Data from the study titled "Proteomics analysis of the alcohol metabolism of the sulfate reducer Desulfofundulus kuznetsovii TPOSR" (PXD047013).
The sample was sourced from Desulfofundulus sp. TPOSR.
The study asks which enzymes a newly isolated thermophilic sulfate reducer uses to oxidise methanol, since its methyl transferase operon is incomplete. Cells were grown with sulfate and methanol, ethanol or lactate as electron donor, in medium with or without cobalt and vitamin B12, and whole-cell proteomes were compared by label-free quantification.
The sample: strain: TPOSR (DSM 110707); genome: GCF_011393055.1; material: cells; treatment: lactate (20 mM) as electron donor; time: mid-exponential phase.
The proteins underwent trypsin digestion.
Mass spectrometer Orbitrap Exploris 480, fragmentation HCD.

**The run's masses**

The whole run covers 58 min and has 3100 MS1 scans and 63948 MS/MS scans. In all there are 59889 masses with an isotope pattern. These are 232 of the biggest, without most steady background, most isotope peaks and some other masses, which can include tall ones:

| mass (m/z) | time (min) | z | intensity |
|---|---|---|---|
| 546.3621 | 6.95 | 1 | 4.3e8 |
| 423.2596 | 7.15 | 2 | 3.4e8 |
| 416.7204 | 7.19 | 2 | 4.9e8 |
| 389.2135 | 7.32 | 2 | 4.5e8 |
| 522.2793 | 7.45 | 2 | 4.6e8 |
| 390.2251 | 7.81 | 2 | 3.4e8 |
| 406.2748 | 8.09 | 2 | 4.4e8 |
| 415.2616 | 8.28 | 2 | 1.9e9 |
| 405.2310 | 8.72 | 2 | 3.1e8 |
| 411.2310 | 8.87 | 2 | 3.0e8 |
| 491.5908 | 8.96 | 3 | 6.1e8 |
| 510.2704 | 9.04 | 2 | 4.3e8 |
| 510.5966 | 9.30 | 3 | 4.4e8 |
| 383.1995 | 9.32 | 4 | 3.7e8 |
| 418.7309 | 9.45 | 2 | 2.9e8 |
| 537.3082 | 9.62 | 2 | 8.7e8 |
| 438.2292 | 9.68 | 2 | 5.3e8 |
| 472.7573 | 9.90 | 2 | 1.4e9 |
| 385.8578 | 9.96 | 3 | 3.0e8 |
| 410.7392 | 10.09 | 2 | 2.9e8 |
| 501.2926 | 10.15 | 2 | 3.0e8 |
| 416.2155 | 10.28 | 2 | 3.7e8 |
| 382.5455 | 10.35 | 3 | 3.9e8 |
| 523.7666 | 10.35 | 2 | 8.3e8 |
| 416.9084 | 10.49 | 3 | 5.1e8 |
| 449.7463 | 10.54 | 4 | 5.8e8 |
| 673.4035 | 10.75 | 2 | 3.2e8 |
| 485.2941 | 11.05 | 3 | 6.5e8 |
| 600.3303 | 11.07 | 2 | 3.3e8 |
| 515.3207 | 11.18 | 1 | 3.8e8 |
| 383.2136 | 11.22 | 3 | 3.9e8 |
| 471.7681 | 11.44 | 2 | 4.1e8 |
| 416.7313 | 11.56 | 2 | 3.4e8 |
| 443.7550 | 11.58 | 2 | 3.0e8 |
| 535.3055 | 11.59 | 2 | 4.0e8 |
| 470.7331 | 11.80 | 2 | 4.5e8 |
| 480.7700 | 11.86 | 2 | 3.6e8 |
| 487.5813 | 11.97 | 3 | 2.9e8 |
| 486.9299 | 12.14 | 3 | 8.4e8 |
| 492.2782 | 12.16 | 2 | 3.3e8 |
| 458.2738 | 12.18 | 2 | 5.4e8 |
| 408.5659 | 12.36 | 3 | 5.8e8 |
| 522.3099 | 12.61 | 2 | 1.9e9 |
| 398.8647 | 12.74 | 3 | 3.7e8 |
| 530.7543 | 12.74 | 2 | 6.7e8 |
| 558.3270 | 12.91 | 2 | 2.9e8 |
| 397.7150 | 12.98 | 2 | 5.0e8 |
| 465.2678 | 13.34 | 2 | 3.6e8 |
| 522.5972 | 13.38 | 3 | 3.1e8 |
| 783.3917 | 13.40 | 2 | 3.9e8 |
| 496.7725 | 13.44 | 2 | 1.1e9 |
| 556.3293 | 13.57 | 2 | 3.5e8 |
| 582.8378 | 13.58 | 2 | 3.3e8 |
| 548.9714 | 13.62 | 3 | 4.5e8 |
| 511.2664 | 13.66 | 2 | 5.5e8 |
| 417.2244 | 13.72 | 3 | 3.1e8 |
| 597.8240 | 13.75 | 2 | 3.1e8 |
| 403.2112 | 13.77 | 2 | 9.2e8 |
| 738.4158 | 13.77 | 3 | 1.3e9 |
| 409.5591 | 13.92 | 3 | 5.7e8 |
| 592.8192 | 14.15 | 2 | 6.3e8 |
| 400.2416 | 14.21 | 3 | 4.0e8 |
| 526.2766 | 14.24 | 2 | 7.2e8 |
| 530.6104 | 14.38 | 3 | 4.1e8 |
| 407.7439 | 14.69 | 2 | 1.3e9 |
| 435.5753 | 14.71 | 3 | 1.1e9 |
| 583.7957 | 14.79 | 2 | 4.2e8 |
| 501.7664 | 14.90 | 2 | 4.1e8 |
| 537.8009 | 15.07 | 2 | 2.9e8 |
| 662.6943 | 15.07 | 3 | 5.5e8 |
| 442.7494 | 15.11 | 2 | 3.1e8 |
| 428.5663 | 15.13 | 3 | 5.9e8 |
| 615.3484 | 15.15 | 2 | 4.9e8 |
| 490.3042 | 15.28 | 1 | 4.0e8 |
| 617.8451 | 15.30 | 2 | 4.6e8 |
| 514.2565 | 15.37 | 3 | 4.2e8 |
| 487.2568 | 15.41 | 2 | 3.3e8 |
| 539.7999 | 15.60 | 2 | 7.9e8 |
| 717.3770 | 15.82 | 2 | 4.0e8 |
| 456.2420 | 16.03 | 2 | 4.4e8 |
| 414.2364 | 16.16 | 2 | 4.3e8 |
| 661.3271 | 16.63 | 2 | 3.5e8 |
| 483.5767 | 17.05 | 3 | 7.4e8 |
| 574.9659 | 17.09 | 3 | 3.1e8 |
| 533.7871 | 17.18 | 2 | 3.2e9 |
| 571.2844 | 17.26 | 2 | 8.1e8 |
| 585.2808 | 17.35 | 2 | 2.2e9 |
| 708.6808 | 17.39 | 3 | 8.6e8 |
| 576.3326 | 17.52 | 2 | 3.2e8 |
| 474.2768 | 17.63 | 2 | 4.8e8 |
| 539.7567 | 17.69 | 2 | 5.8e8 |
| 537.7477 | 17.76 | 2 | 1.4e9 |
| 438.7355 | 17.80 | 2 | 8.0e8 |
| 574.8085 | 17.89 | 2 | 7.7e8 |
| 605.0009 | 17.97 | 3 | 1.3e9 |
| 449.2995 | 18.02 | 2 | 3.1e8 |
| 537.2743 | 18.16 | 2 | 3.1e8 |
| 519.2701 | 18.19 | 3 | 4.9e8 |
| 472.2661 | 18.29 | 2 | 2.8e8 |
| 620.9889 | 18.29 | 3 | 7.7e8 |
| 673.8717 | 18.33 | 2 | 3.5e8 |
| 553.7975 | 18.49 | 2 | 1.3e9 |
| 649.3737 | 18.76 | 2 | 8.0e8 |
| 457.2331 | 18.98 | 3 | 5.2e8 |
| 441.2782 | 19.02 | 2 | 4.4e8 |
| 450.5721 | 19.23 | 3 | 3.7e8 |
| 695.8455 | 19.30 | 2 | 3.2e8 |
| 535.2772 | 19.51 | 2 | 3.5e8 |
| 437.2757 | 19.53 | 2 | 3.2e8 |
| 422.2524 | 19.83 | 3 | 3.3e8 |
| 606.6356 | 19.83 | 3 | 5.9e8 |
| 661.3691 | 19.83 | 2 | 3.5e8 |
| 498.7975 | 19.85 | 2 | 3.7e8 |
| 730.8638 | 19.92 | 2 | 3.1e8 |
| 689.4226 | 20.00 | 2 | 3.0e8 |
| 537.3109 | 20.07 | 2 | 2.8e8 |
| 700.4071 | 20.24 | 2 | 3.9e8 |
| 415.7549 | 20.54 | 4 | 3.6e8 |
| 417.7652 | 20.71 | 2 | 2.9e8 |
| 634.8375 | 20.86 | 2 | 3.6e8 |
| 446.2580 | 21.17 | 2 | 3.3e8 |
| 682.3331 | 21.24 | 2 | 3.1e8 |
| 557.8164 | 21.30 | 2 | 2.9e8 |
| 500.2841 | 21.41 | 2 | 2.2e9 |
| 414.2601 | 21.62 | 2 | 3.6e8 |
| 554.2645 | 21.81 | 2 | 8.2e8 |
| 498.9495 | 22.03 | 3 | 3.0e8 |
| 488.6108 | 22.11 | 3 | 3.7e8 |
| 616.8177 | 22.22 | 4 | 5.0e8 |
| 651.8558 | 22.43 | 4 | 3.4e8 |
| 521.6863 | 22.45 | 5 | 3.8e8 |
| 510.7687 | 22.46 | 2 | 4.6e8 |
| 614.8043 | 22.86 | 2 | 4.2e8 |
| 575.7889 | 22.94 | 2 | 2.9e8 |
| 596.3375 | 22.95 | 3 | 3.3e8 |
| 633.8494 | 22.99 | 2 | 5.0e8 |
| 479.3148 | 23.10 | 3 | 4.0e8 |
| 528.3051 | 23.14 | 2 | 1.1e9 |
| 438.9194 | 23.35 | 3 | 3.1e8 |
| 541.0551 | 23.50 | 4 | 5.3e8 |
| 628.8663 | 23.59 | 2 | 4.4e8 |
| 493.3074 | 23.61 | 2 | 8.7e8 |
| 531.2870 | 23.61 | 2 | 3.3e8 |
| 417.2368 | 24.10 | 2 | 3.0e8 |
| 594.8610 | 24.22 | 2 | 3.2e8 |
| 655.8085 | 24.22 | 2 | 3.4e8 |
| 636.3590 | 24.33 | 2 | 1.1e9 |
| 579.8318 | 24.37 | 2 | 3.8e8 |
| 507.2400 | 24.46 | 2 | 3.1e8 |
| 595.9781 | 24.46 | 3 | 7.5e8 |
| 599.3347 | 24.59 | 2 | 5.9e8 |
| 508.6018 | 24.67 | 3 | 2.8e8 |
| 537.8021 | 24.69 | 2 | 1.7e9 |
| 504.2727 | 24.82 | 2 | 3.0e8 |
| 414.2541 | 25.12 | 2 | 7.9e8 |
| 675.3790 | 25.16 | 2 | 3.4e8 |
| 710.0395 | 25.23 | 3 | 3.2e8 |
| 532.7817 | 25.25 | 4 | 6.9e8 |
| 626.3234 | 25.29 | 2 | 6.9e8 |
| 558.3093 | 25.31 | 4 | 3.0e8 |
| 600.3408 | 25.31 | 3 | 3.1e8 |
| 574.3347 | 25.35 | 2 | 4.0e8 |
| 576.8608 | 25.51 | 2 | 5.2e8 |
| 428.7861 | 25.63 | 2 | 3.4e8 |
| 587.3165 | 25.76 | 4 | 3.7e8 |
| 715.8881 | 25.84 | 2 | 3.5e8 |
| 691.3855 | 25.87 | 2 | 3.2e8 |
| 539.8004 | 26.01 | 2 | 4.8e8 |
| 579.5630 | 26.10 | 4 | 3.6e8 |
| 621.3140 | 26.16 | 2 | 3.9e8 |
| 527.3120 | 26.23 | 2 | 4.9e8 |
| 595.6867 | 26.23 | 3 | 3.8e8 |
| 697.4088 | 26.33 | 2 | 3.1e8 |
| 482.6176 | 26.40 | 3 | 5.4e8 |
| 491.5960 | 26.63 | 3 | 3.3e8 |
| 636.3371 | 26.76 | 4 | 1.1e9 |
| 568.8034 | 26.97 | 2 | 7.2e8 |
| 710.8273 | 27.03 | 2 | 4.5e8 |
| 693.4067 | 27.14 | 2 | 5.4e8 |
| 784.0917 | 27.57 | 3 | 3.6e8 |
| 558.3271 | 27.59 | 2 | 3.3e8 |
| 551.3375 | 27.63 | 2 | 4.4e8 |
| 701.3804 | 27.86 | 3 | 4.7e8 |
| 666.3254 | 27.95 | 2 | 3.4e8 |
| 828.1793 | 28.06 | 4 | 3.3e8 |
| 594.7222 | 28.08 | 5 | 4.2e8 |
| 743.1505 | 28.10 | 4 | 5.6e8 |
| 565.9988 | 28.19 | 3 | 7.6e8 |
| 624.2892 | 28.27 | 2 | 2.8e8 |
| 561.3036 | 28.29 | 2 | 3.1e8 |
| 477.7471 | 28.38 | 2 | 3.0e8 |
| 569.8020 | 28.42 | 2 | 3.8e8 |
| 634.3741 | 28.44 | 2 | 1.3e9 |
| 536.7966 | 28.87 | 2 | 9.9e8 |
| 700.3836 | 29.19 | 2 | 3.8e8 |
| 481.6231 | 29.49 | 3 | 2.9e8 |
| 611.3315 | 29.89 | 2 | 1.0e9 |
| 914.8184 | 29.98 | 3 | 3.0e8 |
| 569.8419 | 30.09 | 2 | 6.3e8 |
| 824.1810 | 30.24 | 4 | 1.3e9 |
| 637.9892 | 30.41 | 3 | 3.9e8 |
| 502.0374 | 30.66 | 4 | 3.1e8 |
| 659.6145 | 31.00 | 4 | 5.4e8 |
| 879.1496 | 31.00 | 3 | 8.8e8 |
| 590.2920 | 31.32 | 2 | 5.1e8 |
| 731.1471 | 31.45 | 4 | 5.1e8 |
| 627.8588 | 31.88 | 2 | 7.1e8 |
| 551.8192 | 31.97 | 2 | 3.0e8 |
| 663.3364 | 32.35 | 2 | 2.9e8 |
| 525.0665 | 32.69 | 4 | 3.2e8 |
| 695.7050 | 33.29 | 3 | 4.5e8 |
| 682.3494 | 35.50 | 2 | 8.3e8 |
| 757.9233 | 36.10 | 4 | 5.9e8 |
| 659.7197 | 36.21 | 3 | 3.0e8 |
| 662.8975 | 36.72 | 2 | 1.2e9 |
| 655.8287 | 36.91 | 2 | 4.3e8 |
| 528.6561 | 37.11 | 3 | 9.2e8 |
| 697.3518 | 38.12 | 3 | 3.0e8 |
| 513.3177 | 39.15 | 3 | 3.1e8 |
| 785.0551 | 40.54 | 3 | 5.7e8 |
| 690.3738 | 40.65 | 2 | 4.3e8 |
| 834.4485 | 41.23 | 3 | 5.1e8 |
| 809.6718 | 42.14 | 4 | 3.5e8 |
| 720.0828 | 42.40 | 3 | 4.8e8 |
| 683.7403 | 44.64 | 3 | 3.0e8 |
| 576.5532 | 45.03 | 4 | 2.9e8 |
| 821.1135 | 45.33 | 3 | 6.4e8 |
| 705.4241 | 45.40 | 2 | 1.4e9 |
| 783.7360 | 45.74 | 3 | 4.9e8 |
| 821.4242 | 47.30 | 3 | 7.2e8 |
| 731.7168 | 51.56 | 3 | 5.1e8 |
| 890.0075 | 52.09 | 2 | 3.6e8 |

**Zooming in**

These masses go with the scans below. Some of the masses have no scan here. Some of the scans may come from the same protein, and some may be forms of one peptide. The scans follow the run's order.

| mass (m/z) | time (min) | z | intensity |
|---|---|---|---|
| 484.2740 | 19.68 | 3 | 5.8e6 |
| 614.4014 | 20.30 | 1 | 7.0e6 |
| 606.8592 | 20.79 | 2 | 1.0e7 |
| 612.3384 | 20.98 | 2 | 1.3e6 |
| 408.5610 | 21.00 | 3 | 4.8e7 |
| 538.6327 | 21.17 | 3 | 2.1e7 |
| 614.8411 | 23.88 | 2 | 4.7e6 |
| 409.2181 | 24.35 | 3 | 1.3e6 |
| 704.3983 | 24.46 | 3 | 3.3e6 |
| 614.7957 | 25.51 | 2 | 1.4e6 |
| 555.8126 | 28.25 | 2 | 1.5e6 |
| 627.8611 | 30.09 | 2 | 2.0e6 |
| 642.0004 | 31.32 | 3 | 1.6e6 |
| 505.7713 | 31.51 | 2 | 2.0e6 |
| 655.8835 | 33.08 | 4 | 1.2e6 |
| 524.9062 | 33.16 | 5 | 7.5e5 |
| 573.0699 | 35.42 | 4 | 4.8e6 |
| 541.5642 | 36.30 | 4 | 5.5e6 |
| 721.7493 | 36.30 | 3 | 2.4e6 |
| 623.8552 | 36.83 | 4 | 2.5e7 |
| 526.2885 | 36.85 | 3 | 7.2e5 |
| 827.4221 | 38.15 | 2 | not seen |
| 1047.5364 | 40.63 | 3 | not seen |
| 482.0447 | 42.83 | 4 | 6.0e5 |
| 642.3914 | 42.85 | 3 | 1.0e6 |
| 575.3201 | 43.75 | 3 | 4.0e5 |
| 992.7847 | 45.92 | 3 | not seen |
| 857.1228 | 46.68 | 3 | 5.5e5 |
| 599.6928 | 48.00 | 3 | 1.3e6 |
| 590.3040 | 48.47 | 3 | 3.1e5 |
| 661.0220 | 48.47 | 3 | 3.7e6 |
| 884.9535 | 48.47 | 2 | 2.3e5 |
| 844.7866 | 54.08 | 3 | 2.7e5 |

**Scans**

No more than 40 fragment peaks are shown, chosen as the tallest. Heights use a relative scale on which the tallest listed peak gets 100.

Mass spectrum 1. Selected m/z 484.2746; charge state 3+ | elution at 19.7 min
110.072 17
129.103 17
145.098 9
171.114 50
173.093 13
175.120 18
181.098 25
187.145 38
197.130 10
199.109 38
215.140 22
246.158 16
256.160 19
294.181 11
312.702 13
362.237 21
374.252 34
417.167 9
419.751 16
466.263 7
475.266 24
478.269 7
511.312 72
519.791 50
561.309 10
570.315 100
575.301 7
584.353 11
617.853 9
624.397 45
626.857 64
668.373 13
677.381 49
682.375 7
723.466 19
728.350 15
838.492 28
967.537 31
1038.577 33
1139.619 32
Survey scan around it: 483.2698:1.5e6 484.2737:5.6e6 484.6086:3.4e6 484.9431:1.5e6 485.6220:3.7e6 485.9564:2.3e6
Peak annotations: y1 +R 175.120; y2 +A 246.158; y3 +K 374.252; y4 +H 511.312; y4++ 256.160; y5 +L 624.397; y5++ 312.702; y6 +V 723.466; y6++ 362.237; y7 +D 838.492; y7++ 419.751; y8 +E 967.537; y9 +A 1038.577; y9++ 519.791; y10 +T 1139.619; y10++ 570.315; y11++ +L 626.857; y12++ +T 677.381; b2 +PT 199.109; b7 728.350; y8-H2O++ 475.266; y10-H2O++ 561.309; y11-H2O++ 617.853; y12-H2O++ 668.373; b2-H2O 181.098; b3-H2O 294.181; a2 171.114; precursor-H2O+++ 478.269; internal-TA-CO 145.098; internal-TA 173.093; internal-TL-CO 187.145; internal-TL-H2O 197.130; internal-TL 215.140; internal-TAED 417.167; Imm-H 110.072
Suggested sequence: PTLTAEDVLHKAR (confident)

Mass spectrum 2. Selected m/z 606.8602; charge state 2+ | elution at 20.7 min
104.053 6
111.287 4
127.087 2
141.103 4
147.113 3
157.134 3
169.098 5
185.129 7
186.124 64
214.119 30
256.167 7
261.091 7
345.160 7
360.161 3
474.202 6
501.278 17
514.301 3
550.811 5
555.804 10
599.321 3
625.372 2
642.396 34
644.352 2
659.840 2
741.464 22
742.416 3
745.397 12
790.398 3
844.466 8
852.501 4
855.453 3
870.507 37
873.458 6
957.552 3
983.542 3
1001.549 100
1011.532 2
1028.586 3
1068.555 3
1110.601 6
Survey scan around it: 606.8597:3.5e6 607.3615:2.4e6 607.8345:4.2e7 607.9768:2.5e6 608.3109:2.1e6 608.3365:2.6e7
Peak annotations: y6 644.352; y7 +T 745.397; y8 +V 844.466; y9 +L 957.552; y10 +A 1028.586; b2 +LA 185.129; b3 +A 256.167; a2 157.134
Suggested sequence: LAALVTNANAVR (fairly confident)
Looks chimeric with: NVMEVPRLEK (2+, m/z 607.83): y1 147.113; b2 214.119; b3 345.160; b4 474.202; y5 642.396; y6 741.464; y7 870.507; y8 1001.549; b9 1068.555

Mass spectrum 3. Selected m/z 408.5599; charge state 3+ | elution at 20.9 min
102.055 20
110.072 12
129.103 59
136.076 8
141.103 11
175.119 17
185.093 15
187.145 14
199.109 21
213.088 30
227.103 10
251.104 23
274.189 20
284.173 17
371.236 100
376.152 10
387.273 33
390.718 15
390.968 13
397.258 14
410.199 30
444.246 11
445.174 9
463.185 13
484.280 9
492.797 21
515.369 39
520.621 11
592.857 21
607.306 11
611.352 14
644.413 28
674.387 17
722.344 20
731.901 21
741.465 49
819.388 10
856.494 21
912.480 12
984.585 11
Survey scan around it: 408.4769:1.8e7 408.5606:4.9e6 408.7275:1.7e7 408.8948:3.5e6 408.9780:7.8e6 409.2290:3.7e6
Against scan 1, this peptide measures about 227.14 Da lighter. Shared peaks include scan 1's b2. Moved by the same mass: that scan's y4 to 284.173 (y2 here), y5 to 397.258 (y3 here), y7 to 611.352 (y5 here), y10 to 912.480 (y8 here).
Peak annotations: y2 +HK 284.173; y3 +L 397.258; y5 +DV 611.352; y8 +TAE 912.480; b2 +PT 199.109; b5 +LTA 484.280; y1-H2O 129.103; Imm-E 102.055; Imm-H 110.072
Suggested sequence: PTLTAEDVLHK (fairly confident)
Looks chimeric with: APDYSIKDPEKLVR (4+, m/z 408.48): y1 175.119; y2 274.189; y3 387.273; y4 515.369; y5 644.413; y6 741.465; y7 856.494; y8 984.585

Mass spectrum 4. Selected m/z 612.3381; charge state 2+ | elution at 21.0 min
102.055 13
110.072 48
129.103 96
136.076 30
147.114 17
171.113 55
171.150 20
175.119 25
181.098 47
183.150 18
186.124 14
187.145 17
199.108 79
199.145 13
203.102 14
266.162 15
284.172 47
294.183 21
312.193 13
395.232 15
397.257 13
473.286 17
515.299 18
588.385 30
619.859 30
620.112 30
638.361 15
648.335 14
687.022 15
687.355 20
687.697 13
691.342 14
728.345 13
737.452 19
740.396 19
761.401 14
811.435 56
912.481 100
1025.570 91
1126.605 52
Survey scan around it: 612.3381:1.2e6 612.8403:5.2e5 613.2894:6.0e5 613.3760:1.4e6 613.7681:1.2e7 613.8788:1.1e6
The same neutral mass as scan 3, at another charge and at about the same time. Shared peaks include that scan's b2, y2, y3 and y8.
Peak annotations: y1 +K 147.114; y2 +H 284.172; y3 +L 397.257; y6 +EDV 740.396; y7 +A 811.435; y8 +T 912.481; y9 +L 1025.570; y10 +T 1126.605; b2 +PT 199.108; b3 +L 312.193; b7 728.345; y1-H2O 129.103; y2-H2O 266.162; b2-H2O 181.098; b3-H2O 294.183; b4-H2O 395.232; a2 171.113; Imm-E 102.055; Imm-H 110.072
Suggested sequence: PTLTAEDVLHK (confident)

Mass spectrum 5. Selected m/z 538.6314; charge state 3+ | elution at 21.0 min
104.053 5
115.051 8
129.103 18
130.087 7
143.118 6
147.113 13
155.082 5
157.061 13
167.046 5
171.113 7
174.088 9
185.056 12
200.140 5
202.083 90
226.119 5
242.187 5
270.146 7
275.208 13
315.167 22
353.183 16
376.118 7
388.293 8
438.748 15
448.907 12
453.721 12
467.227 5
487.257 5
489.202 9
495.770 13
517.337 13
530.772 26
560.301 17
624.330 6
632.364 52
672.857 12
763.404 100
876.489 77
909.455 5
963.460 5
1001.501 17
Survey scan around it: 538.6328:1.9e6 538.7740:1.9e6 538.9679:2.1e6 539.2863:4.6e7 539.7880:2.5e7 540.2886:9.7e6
Peak annotations: y8 909.455; y10++ +PL 560.301; y12++ +GA 624.330; y13++ +P 672.857; y13+++ 448.907; b2 +GL 171.113; a2 143.118; a3 242.187
Suggested sequence: GLVPGAPLSENHAPVR (fairly confident)
Looks chimeric with: SNLMDELKK (2+, m/z 539.29): y1 147.113; b2 202.083; y2 275.208; b3 315.167; y3 388.293; y4 517.337; y5 632.364; y6 763.404; y7 876.489

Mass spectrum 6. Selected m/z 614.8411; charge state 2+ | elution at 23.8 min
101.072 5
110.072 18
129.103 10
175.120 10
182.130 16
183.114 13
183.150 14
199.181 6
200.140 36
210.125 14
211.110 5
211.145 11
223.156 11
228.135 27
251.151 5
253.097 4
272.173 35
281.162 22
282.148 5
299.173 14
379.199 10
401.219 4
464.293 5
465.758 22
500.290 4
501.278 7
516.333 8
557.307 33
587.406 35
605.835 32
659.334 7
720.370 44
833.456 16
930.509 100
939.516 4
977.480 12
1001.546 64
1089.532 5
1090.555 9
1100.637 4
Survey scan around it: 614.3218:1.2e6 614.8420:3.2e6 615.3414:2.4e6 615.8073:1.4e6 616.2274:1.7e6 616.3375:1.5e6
Peak annotations: y1 +R 175.120; y2 +P 272.173; y3 +E 401.219; y4 +V 500.290; y5 +G 557.307; y6 +Y 720.370; y7 +L 833.456; y8 +P 930.509; y8++ 465.758; y9 +A 1001.546; y9++ 501.278; b2 +QV 228.135; b3 +A 299.173; b2-H2O 210.125; b2-NH3 211.110; b3-H2O 281.162; b3-NH3 282.148; b4-NH3 379.199; a1 101.072; a2 200.140; precursor-H2O++ 605.835; internal-PL-CO 183.150; internal-PL 211.145
Suggested sequence: QVAPLYGVEPR (confident)

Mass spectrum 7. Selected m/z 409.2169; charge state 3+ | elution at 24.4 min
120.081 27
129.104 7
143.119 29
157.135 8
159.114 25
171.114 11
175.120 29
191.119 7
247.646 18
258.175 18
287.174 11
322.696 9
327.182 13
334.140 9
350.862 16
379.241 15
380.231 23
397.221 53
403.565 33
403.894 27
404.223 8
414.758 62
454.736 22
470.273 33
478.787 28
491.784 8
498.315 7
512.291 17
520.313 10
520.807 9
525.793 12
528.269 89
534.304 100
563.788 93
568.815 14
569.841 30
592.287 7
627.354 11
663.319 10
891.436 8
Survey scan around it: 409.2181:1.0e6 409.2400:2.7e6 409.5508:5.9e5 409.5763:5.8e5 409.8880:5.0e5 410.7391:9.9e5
Peak annotations: y1 +R 175.120; y3++ +RY 247.646; y6++ +LAD 397.221; y7++ +D 454.736; y8++ +F 528.269; y9++ +A 563.788; b2 +VA 171.114; y4-NH3 592.287; y5-NH3 663.319; y7-NH3 891.436; a2 143.119; internal-AFD 334.140; Imm-F 120.081
Suggested sequence: VAFDLADRYR (confident)

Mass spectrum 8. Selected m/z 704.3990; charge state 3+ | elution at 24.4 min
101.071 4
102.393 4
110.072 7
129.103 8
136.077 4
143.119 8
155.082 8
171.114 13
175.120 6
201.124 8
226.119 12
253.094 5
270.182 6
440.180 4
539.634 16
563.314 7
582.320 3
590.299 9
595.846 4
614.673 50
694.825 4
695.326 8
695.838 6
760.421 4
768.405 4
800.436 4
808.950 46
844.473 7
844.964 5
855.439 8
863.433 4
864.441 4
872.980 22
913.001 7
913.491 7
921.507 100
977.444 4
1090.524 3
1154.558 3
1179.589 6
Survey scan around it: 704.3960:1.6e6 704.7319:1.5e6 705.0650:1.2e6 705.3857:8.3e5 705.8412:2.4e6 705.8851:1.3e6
Relative to scan 5, the neutral mass is about 497.30 Da heavier. The peaks in common include scan 5's b2. Shifted by that mass, divided by the ion's charge: scan 5's y10++ to 808.950 (y14++ here), y12++ to 872.980 (y16++ here), y13+++ to 614.673 (y17+++ here).
Peak annotations: y1 +R 175.120; y10++ 595.846; y13++ +LSE 760.421; y14++ +P 808.950; y15++ +A 844.473; y16++ +G 872.980; y17+++ +P 614.673; b2 +GL 171.114; b3 +V 270.182; b10 921.507; y14-NH3++ 800.436; y17-NH3++ 913.001; a2 143.119; internal-PG 155.082; internal-LS 201.124; internal-PGA 226.119; Imm-H 110.072
Suggested sequence: GLVPGAPLSENHAPVRELVR (fairly confident)

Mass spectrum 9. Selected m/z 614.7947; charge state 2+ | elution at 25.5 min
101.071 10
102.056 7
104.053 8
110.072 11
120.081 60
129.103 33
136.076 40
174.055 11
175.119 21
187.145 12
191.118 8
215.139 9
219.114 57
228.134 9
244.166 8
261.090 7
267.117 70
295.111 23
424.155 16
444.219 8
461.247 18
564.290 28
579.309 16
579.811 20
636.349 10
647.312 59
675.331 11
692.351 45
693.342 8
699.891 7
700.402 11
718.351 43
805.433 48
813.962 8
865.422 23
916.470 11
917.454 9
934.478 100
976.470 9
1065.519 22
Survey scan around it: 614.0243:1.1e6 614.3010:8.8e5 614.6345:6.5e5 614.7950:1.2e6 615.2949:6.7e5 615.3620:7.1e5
Peak annotations: y1 +R 175.119; y4 +NQF 564.290; y5 +Q 692.351; y6 +L 805.433; y7 +E 934.478; y8 +M 1065.519; b2 +YM 295.111; b3 +E 424.155; y7-H2O 916.470; y7-NH3 917.454; a2 267.117; internal-ME 261.090; Imm-Q 101.071; Imm-E 102.056; Imm-M 104.053; Imm-F 120.081; Imm-Y 136.076
Suggested sequence: YMELQNQFR (confident)

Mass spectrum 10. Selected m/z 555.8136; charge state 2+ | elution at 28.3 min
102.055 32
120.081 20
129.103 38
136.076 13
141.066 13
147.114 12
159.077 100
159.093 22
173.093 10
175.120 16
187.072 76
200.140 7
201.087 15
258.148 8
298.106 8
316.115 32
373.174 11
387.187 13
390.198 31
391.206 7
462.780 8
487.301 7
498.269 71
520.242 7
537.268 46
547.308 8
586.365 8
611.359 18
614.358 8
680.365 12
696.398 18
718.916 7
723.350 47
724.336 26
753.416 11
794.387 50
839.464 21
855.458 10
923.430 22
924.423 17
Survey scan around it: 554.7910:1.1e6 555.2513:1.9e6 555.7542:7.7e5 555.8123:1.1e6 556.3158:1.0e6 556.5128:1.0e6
Peak annotations: y1 +R 175.120; y4 +PPE 498.269; y5 +I 611.359; y7 +DL 839.464; b2 +TG 159.077; b4 +LD 387.187; b2-H2O 141.066; Imm-E 102.055
Suggested sequence: TGLDLIPPER (confident)

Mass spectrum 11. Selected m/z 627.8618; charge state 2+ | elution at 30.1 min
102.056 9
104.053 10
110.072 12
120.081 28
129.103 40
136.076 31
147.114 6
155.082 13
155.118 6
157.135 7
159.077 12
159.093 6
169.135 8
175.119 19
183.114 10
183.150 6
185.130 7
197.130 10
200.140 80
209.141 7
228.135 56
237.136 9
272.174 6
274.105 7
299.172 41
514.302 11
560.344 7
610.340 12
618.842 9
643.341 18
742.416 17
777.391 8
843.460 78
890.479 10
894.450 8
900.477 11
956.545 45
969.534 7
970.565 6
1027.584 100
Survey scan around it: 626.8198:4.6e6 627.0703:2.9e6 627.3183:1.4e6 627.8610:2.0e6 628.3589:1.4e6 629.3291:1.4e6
Peak annotations: y1 +R 175.119; y2 +P 272.174; y4 +EL 514.302; y5 +E 643.341; y6 +V 742.416; y7 +T 843.460; y8 +I 956.545; y9 +A 1027.584; b2 +NI 228.135; b3 +A 299.172; a2 200.140; internal-IA-CO 157.135; internal-IA 185.130; Imm-E 102.056
Suggested sequence: NIAITVEELPR (confident)

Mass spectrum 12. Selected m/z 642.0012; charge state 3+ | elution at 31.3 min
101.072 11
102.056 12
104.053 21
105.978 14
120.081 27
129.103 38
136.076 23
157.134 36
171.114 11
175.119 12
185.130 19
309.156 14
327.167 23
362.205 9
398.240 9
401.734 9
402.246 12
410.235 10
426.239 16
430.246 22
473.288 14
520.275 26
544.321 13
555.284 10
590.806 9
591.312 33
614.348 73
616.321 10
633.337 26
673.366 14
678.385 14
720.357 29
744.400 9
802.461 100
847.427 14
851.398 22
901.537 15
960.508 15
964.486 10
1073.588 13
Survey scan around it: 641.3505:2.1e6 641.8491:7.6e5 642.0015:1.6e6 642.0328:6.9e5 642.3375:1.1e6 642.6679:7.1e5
Peak annotations: y4 362.205; y6 +GT 520.275; y7 +A 591.312; y8 +E 720.357; y9 +M 851.398; y10 +L 964.486; b2 +AL 185.130; b7 847.427; b8 +L 960.508; b9 +L 1073.588; y1-H2O 129.103; a2 157.134; Imm-E 102.056; Imm-M 104.053; Imm-F 120.081
Suggested sequence: ALEEEKFLLMEAGTGTGK (fairly confident)

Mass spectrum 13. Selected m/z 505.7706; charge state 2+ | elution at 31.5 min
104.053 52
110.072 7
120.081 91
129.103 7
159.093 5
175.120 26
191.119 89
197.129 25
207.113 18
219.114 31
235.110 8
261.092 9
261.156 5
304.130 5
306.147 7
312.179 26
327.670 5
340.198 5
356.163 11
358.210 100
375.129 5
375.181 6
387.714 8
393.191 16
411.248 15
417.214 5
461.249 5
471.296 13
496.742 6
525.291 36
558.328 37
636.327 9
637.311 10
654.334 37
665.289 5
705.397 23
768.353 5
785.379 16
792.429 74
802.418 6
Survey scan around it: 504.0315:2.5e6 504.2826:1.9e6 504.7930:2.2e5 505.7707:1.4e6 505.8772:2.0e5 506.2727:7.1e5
Peak annotations: no assignments
Suggested sequence: unassigned

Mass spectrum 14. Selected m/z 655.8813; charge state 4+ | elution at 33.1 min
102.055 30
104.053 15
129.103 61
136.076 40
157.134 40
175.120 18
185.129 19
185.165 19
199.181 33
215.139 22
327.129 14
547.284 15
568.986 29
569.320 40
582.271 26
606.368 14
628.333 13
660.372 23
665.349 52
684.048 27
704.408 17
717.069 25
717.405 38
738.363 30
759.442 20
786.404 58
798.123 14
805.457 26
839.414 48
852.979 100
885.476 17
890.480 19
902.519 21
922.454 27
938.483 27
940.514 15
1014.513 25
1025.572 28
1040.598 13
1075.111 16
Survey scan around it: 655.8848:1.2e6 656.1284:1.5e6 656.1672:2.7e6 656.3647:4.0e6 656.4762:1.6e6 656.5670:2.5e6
Peak annotations: y14++ 852.979; y14+++ 568.986; y15++ +V 902.519; y17++ +YI 1040.598; b6 704.408; y1-H2O 129.103; b16-NH3++ 938.483; a2 199.181; Imm-E 102.055; Imm-Y 136.076; y14+++ 13C 569.320
Suggested sequence: LINSLYIVPEELEQHNLKLARK (tentative)

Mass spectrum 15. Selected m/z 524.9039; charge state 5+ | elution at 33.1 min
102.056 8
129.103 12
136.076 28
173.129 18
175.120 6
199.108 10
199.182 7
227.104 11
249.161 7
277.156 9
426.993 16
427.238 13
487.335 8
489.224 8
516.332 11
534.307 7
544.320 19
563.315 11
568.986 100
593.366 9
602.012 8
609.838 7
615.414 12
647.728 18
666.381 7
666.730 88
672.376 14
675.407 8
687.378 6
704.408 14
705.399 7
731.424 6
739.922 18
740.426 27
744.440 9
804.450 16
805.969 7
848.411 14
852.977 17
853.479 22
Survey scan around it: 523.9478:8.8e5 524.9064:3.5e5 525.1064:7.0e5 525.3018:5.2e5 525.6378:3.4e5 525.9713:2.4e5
Peak annotations: y4 487.335; y11++ 675.407; y12++ +E 739.922; y13++ +E 804.450; y14++ +P 852.977; y14+++ 568.986; y15+++ +V 602.012; b6 704.408; y1-H2O 129.103; y12-NH3++ 731.424; b6-NH3 687.378; a2 199.182; Imm-E 102.056; Imm-Y 136.076; y12++ 13C 740.426; y14++ 13C 853.479
Suggested sequence: LINSLYIVPEELEQHNLKLARK (fairly confident)

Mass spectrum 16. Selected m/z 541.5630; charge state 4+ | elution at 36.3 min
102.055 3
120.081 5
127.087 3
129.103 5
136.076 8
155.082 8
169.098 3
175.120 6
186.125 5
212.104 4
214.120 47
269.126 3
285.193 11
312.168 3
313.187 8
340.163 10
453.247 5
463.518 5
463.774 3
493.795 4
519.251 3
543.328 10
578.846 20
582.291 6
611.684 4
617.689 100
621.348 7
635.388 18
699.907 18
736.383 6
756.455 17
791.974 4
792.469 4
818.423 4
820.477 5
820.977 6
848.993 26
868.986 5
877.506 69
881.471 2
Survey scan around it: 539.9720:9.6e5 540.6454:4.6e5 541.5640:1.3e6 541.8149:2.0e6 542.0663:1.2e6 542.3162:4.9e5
Peak annotations: y1 +R 175.120; y8++ 493.795; y9++ +V 543.328; y10++ +A 578.846; y11++ +L 635.388; y12++ +E 699.907; y13++ +L 756.455; y14++ +A 791.974; y15++ +G 820.477; y16++ +G 848.993; y17++ +G 877.506; y18+++ +P 617.689; b3 +GGV 214.120; b4 +V 313.187; b19++ 881.471; y17-NH3++ 868.986; a3 186.125; a4 285.193; internal-PG-CO 127.087; internal-PG 155.082; internal-PGG 212.104; internal-PGGG 269.126; internal-PGGGA 340.163; internal-PGGGAL 453.247; Imm-E 102.055; y14++ 13C 792.469; y15++ 13C 820.977
Suggested sequence: GGVVPGGGALELAVAREVEKVR (confident)

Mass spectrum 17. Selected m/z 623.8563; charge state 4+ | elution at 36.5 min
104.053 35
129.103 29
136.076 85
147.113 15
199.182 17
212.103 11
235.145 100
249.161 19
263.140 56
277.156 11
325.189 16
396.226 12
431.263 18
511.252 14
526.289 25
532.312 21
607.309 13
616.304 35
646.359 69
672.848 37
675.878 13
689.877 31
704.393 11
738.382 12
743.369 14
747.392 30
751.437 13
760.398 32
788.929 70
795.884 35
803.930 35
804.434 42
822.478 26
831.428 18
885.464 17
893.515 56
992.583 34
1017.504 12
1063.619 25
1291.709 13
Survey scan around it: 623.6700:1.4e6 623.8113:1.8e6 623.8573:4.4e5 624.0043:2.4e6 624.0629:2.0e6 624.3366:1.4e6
Against scan 15, the neutral mass is about 128.09 Da lighter. Shared peaks include that scan's b6. Shifted by that mass, divided by the ion's charge: scan 15's y12++ to 675.878 (y11++ here), y14++ to 788.929 (y13++ here), y14+++ to 526.289 (y13+++ here).
Peak annotations: y11++ 675.878; y13++ +PE 788.929; y13+++ 526.289; b6 704.393; a2 199.182; Imm-Y 136.076
Suggested sequence: LINSLYIVPEELEQHNLKLAR (tentative)
Looks chimeric with: GGKSMEEKLAAEIMDAANNTGGAVK (4+, m/z 623.81): y1 147.113; y5 431.263; y6 532.312; y8 760.398; y9 831.428

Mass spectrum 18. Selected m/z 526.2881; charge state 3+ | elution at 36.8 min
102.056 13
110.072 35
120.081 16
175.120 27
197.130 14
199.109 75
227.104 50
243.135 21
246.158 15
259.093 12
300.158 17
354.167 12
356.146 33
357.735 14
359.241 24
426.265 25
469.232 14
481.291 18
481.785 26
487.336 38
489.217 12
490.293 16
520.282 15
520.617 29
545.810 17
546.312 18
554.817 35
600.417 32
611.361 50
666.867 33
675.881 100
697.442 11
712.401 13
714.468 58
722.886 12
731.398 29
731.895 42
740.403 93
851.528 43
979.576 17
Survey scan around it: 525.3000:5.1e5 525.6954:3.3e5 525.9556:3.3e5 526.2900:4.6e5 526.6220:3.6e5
Peak annotations: y1 +R 175.120; y2 +A 246.158; y3 +L 359.241; y4 +K 487.336; y5 +L 600.417; y6 +N 714.468; y6++ 357.735; y7 +H 851.528; y7++ 426.265; y8 +Q 979.576; y8++ 490.293; y9++ +E 554.817; y10++ +L 611.361; y11++ +E 675.881; y12++ +E 740.403; b2 +PE 227.104; b3 +E 356.146; b4 +L 469.232; b8++ 489.217; y6-NH3 697.442; y8-NH3++ 481.785; y9-H2O++ 545.810; y9-NH3++ 546.312; y11-H2O++ 666.867; y12-H2O++ 731.398; y12-NH3++ 731.895; a2 199.109; precursor-H2O+++ 520.282; precursor-NH3+++ 520.617; internal-EL 243.135; internal-EE 259.093; Imm-E 102.056; Imm-H 110.072
Suggested sequence: PEELEQHNLKLAR (confident)

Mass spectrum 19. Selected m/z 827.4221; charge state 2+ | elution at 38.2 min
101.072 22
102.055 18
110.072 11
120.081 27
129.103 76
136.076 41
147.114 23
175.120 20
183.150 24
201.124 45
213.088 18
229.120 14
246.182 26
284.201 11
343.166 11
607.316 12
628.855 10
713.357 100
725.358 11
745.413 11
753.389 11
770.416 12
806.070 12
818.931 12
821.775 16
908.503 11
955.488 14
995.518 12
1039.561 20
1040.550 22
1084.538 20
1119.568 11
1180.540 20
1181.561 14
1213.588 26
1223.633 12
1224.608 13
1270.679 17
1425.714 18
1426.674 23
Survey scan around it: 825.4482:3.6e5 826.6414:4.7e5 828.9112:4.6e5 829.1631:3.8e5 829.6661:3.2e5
Peak annotations: no assignments
Suggested sequence: no confident match

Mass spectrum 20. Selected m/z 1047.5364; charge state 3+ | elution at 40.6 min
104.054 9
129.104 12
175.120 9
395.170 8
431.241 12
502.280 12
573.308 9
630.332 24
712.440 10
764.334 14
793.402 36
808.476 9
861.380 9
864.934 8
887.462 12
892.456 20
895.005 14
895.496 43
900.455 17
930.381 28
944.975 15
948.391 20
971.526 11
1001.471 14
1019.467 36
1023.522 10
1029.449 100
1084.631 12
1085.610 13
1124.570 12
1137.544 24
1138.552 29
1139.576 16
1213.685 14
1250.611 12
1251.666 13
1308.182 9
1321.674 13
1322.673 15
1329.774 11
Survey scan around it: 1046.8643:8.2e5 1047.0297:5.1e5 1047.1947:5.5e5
Peak annotations: y1 +R 175.120; y5 431.241; y6 +A 502.280; y7 +A 573.308; y8 +G 630.332; y9 +Y 793.402; y10 +V 892.456; y27++ 1322.673; b8 808.476; b9 +Y 971.526; b10 +L 1084.631; b21++ 1124.570; y21-H2O++ 1019.467; b16-NH3++ 864.934; Imm-M 104.054
Suggested sequence: RLPEVGGVYLQSESETGAINM(+15.99)VYGAAGAGAR as its M+1 isotope (fairly confident)

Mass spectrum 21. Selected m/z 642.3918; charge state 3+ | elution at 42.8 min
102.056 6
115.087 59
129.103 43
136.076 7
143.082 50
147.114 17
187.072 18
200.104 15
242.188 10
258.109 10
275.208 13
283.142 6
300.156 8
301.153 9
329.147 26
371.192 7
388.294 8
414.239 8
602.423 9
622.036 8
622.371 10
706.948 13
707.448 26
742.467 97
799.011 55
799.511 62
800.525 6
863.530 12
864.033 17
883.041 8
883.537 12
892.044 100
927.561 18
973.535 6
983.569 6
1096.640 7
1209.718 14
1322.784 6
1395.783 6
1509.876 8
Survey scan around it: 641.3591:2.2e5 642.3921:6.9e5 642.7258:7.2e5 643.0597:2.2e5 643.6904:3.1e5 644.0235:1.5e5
Peak annotations: y1 +K 147.114; y2 +K 275.208; y3 +I 388.294; y5 +TI 602.423; y12++ 706.948; y13++ +A 742.467; y14++ +I 799.011; y15++ +E 863.530; y16++ +G 892.044; y17++ +A 927.561; b2 +AA 143.082; b3 +G 200.104; b4 +E 329.147; y1-H2O 129.103; y16-H2O++ 883.041; y16-NH3++ 883.537; a2 115.087; a4 301.153; internal-GE 187.072; internal-IK 242.188; internal-AGE 258.109; internal-GEI 300.156; internal-AGEI 371.192; Imm-E 102.056; y14++ 13C 799.511; y15++ 13C 864.033
Suggested sequence: AAGEIAEAILRIDTIIKK (confident)

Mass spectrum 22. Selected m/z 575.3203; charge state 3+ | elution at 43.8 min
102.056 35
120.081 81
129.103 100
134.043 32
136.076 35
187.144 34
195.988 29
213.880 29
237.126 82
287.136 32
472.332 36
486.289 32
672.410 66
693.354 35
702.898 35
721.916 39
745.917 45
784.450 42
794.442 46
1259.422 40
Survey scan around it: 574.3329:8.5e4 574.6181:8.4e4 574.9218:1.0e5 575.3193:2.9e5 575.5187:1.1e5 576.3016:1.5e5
Peak annotations: y4 472.332; y6 +AE 672.410; y9++ +GEI 486.289; y14-NH3++ 721.916; a2 237.126; Imm-E 102.056; Imm-F 120.081; Imm-Y 136.076
Suggested sequence: TYAFKAAGEIAEAILR (tentative)

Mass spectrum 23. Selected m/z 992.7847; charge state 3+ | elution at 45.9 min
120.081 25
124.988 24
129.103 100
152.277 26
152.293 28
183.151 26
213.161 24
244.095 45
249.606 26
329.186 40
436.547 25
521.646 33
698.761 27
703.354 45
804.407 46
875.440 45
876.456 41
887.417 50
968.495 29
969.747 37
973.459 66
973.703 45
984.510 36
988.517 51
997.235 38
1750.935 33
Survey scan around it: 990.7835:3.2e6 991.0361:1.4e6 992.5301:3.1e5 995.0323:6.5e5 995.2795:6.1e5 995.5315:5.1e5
Peak annotations: no assignments
Suggested sequence: not identified

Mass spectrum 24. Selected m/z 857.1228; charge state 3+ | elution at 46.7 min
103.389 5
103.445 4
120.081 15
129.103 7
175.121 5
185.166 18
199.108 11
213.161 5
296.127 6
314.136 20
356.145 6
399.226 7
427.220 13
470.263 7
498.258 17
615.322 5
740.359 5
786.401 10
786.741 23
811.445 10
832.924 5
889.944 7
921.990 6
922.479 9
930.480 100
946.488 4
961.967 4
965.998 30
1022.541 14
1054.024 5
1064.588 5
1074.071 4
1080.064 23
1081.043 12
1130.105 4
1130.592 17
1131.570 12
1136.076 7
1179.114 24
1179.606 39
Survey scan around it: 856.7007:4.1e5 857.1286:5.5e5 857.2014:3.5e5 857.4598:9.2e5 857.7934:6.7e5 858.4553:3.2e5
Peak annotations: y1 +R 175.121; y12++ 740.359; y16++ 930.480; y17++ +A 965.998; y18++ +L 1022.541; y19++ +D 1080.064; y20++ +T 1130.592; y21++ +P 1179.114; y21+++ 786.401; b2 +LV 213.161; a2 185.166; internal-PT 199.108; internal-PTD-H2O 296.127; internal-PTD 314.136; internal-PTDL 427.220; internal-PTDLA 498.258; y21+++ 13C 786.741; y21++ 13C 1179.606
Suggested sequence: LVPTDLAPVLAAWSEENRSTMIR (fairly confident)

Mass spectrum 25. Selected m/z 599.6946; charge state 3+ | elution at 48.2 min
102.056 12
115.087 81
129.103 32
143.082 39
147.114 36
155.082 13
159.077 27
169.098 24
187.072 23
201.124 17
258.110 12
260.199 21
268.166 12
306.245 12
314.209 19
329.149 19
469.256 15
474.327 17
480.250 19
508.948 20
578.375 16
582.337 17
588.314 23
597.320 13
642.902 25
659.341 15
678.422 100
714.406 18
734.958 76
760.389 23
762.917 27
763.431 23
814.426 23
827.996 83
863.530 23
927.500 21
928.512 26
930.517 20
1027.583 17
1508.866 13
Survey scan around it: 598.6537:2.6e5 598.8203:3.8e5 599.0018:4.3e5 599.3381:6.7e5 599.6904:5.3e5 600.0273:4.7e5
Against scan 21, the neutral mass is about 128.09 Da lighter. The peaks in common include scan 21's b2, b4 and y1. Moved by the same mass, divided by the ion's charge: that scan's y3 to 260.199 (y2 here), y5 to 474.327 (y4 here), y12++ to 642.902 (y11++ here), y13++ to 678.422 (y12++ here), y14++ to 734.958 (y13++ here).
Peak annotations: y1 +K 147.114; y2 +I 260.199; y4 +TI 474.327; y10++ 578.375; y11++ +E 642.902; y12++ +A 678.422; y13++ +I 734.958; y15++ +GE 827.996; b2 +AA 143.082; b4 +GE 329.149; y1-H2O 129.103; a2 115.087; internal-GE-CO 159.077; internal-GE 187.072; internal-AGE 258.110; Imm-E 102.056
Suggested sequence: AAGEIAEAILRIDTIIK (fairly confident)

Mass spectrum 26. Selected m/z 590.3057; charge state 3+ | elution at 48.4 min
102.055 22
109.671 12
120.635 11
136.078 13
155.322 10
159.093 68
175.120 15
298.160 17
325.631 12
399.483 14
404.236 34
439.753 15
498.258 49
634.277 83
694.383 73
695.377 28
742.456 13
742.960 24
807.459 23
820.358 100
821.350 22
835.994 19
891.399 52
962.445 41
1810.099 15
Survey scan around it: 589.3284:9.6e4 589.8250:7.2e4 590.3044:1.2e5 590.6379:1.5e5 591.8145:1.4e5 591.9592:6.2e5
Peak annotations: y1 +R 175.120; y5 634.277; y6 +W 820.358; y7 +A 891.399; y8 +A 962.445; b5 498.258; b7 +PV 694.383; b8 +L 807.459; Imm-E 102.055; Imm-W 159.093
Suggested sequence: PTDLAPVLAAWSEENR (fairly confident)

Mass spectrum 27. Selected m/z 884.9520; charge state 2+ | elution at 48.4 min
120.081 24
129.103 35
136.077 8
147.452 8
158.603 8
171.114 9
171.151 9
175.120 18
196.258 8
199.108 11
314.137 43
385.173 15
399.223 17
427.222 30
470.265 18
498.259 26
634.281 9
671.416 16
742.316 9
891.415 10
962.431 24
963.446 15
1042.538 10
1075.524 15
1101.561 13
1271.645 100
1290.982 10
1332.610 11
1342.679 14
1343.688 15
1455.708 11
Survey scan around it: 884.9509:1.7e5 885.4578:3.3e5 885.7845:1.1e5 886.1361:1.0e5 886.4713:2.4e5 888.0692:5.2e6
Same neutral mass as scan 26, at another charge and at about the same time. Shared peaks include scan 26's b5, y1, y5 and y8.
Peak annotations: y1 +R 175.120; y5 634.281; y8 +AAW 962.431; y9 +L 1075.524; y11 +PV 1271.645; y12 +A 1342.679; b2 +PT 199.108; b3 +D 314.137; b4 +L 427.222; b5 +A 498.259; a2 171.114; a4 399.223; a5 470.265; y12 13C 1343.688
Suggested sequence: PTDLAPVLAAWSEENR (confident)

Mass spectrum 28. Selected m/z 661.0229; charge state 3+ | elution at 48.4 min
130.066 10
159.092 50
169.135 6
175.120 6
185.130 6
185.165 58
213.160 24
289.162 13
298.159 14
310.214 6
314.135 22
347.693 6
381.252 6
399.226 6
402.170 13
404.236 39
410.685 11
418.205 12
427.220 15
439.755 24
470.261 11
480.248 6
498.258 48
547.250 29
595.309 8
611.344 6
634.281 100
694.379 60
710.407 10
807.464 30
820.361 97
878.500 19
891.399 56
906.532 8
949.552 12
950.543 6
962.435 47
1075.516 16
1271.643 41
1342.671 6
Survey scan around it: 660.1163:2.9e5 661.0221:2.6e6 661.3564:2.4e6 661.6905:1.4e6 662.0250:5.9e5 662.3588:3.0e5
Relative to scan 26, this peptide measures about 212.15 Da heavier. The two peak together, so the shorter may have broken off the longer in the ion source. Recurring here: that scan's y1, y5, y6, y7 and y8. Moved by the same mass: that scan's b5 to 710.407 (b7 here), b7 to 906.532 (b9 here).
Peak annotations: y1 +R 175.120; y2 +N 289.162; y3 +E 418.205; y4 +E 547.250; y5 +S 634.281; y6 +W 820.361; y6++ 410.685; y7 +A 891.399; y8 +A 962.435; y9 +L 1075.516; y11 +PV 1271.643; y12 +A 1342.671; b2 +LV 213.160; b3 +P 310.214; b7 710.407; b8 +P 807.464; b9 +V 906.532; y6-NH3++ 402.170; a2 185.165; internal-LA 185.130; internal-PTD 314.135; internal-LAPV 381.252; internal-PTDL 427.220; internal-PTDLA 498.258; internal-PTDLAP 595.309; Imm-W 159.092
Suggested sequence: LVPTDLAPVLAAWSEENR (confident)

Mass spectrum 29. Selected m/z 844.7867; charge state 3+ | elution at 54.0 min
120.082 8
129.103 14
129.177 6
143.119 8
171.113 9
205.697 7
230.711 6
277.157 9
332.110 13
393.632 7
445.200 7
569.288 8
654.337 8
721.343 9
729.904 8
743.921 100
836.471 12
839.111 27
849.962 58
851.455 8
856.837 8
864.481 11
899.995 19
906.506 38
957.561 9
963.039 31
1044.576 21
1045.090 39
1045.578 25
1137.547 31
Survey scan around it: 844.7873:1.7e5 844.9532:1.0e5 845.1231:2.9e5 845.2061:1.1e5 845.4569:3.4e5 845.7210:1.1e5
Peak annotations: y12++ 743.921; y14++ +PD 849.962; y15++ +L 906.506; y16++ +L 963.039; y17++ +Y 1044.576; b3 +ESD 332.110; b4 +I 445.200; b6 +YL 721.343; precursor-NH3+++ 839.111; internal-IY 277.157; Imm-F 120.082
Suggested sequence: ESDIYLLPDPATFVVFPWR(+14.02)PR (doubtful)

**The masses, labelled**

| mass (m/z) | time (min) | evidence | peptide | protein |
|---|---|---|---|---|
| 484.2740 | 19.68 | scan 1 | PTLTAEDVLHKAR | Glutamine synthetase (A0A1M6JK57) |
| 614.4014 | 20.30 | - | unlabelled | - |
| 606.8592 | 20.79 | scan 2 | LAALVTNANAVR | a variant or close relative of Chaperonin GroEL (HSP60 family) (A0A1M6AB89) |
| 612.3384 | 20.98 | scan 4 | PTLTAEDVLHK | Glutamine synthetase (A0A1M6JK57) |
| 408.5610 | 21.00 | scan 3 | PTLTAEDVLHK | Glutamine synthetase (A0A1M6JK57) |
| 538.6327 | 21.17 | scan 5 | GLVPGAPLSENHAPVR | Glutamine synthetase (A0A1M6JK57) |
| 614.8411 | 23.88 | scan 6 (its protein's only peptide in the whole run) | QVAPLYGVEPR | Uncharacterized protein (A0A1M6IHZ8) (rests on one peptide) |
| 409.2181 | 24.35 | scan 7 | VAFDLADRYR | 2-oxoglutarate ferredoxin oxidoreductase subunit alpha (A0A1M6I7F4) |
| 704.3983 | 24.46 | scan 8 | GLVPGAPLSENHAPVRELVR | Glutamine synthetase (A0A1M6JK57) |
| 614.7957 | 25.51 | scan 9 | YMELQNQFR | Chaperonin GroEL (HSP60 family) (A0A1M6AB89) |
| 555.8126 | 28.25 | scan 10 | TGLDLIPPER | dinG |
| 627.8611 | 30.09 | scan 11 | NIAITVEELPR | Glutamine synthetase (A0A1M6JK57) |
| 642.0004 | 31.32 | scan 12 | ALEEEKFLLMEAGTGTGK | dinG |
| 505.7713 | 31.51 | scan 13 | unlabelled | - |
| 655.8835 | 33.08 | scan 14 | LINSLYIVPEELEQHNLKLARK (uncertain) | 2-oxoglutarate ferredoxin oxidoreductase subunit alpha (A0A1M6I7F4), if the peptide is right |
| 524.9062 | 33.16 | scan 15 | LINSLYIVPEELEQHNLKLARK | 2-oxoglutarate ferredoxin oxidoreductase subunit alpha (A0A1M6I7F4) |
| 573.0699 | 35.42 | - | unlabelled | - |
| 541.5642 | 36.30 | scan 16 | GGVVPGGGALELAVAREVEKVR | Chaperonin GroEL (HSP60 family) (A0A1M6AB89) |
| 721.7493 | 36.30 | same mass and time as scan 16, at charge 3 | GGVVPGGGALELAVAREVEKVR | Chaperonin GroEL (HSP60 family) (A0A1M6AB89) |
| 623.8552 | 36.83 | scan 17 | LINSLYIVPEELEQHNLKLAR (uncertain) | 2-oxoglutarate ferredoxin oxidoreductase subunit alpha (A0A1M6I7F4), if the peptide is right |
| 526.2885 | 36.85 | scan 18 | PEELEQHNLKLAR | 2-oxoglutarate ferredoxin oxidoreductase subunit alpha (A0A1M6I7F4) |
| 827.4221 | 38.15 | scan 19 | unlabelled | - |
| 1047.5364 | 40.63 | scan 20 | RLPEVGGVYLQSESETGAINM(+15.99)VYGAAGAGAR as its M+1 isotope | 2-oxoglutarate ferredoxin oxidoreductase subunit alpha (A0A1M6I7F4) |
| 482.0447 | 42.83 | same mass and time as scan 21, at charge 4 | AAGEIAEAILRIDTIIKK | Chaperonin GroEL (HSP60 family) (A0A1M6AB89) |
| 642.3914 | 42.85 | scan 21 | AAGEIAEAILRIDTIIKK | Chaperonin GroEL (HSP60 family) (A0A1M6AB89) |
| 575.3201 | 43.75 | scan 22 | TYAFKAAGEIAEAILR (uncertain) | Chaperonin GroEL (HSP60 family) (A0A1M6AB89), if the peptide is right |
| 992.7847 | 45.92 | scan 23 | unlabelled | - |
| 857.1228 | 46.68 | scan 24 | LVPTDLAPVLAAWSEENRSTMIR | Glutamine synthetase (A0A1M6JK57) |
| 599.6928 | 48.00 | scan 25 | AAGEIAEAILRIDTIIK | Chaperonin GroEL (HSP60 family) (A0A1M6AB89) |
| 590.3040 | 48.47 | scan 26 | PTDLAPVLAAWSEENR | Glutamine synthetase (A0A1M6JK57) |
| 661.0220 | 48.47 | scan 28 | LVPTDLAPVLAAWSEENR | Glutamine synthetase (A0A1M6JK57) |
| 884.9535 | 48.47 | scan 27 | PTDLAPVLAAWSEENR | Glutamine synthetase (A0A1M6JK57) |
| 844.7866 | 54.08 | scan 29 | ESDIYLLPDPATFVVFPWR(+14.02)PR (only a guess) | Glutamine synthetase (A0A1M6JK57), if the peptide is right |

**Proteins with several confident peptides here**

- Scans 1, 3, 4, 5, 8, 11, 24, 26, 27 and 28: 8 peptides of Glutamine synthetase (SAMN02745219_02631, A0A1M6JK57, Desulfofundulus thermosubterraneus). These scans cover residues 2-14, 34-44, 298-320 and 360-379 of its 439 residues. Scan 29 may belong here too.
- Scans 2, 9, 16, 21 and 25: 5 peptides of Chaperonin GroEL (HSP60 family) (SAMN02745219_00085, A0A1M6AB89, Desulfofundulus thermosubterraneus) or of its close relatives. Scan 22 may belong here too.
- Scans 7, 15, 18 and 20: 4 peptides of 2-oxoglutarate ferredoxin oxidoreductase subunit alpha (SAMN02745219_02230, A0A1M6I7F4, Desulfofundulus thermosubterraneus). These scans cover residues 42-72, 152-161 and 206-227 of its 353 residues. Scans 14 and 17 may belong here too.
- Scans 10 and 12: 2 peptides of 3'-5' exonuclease DinG (dinG, A0A1M6DII0, Desulfofundulus thermosubterraneus). These scans cover residues 265-282 and 690-699 of its 957 residues.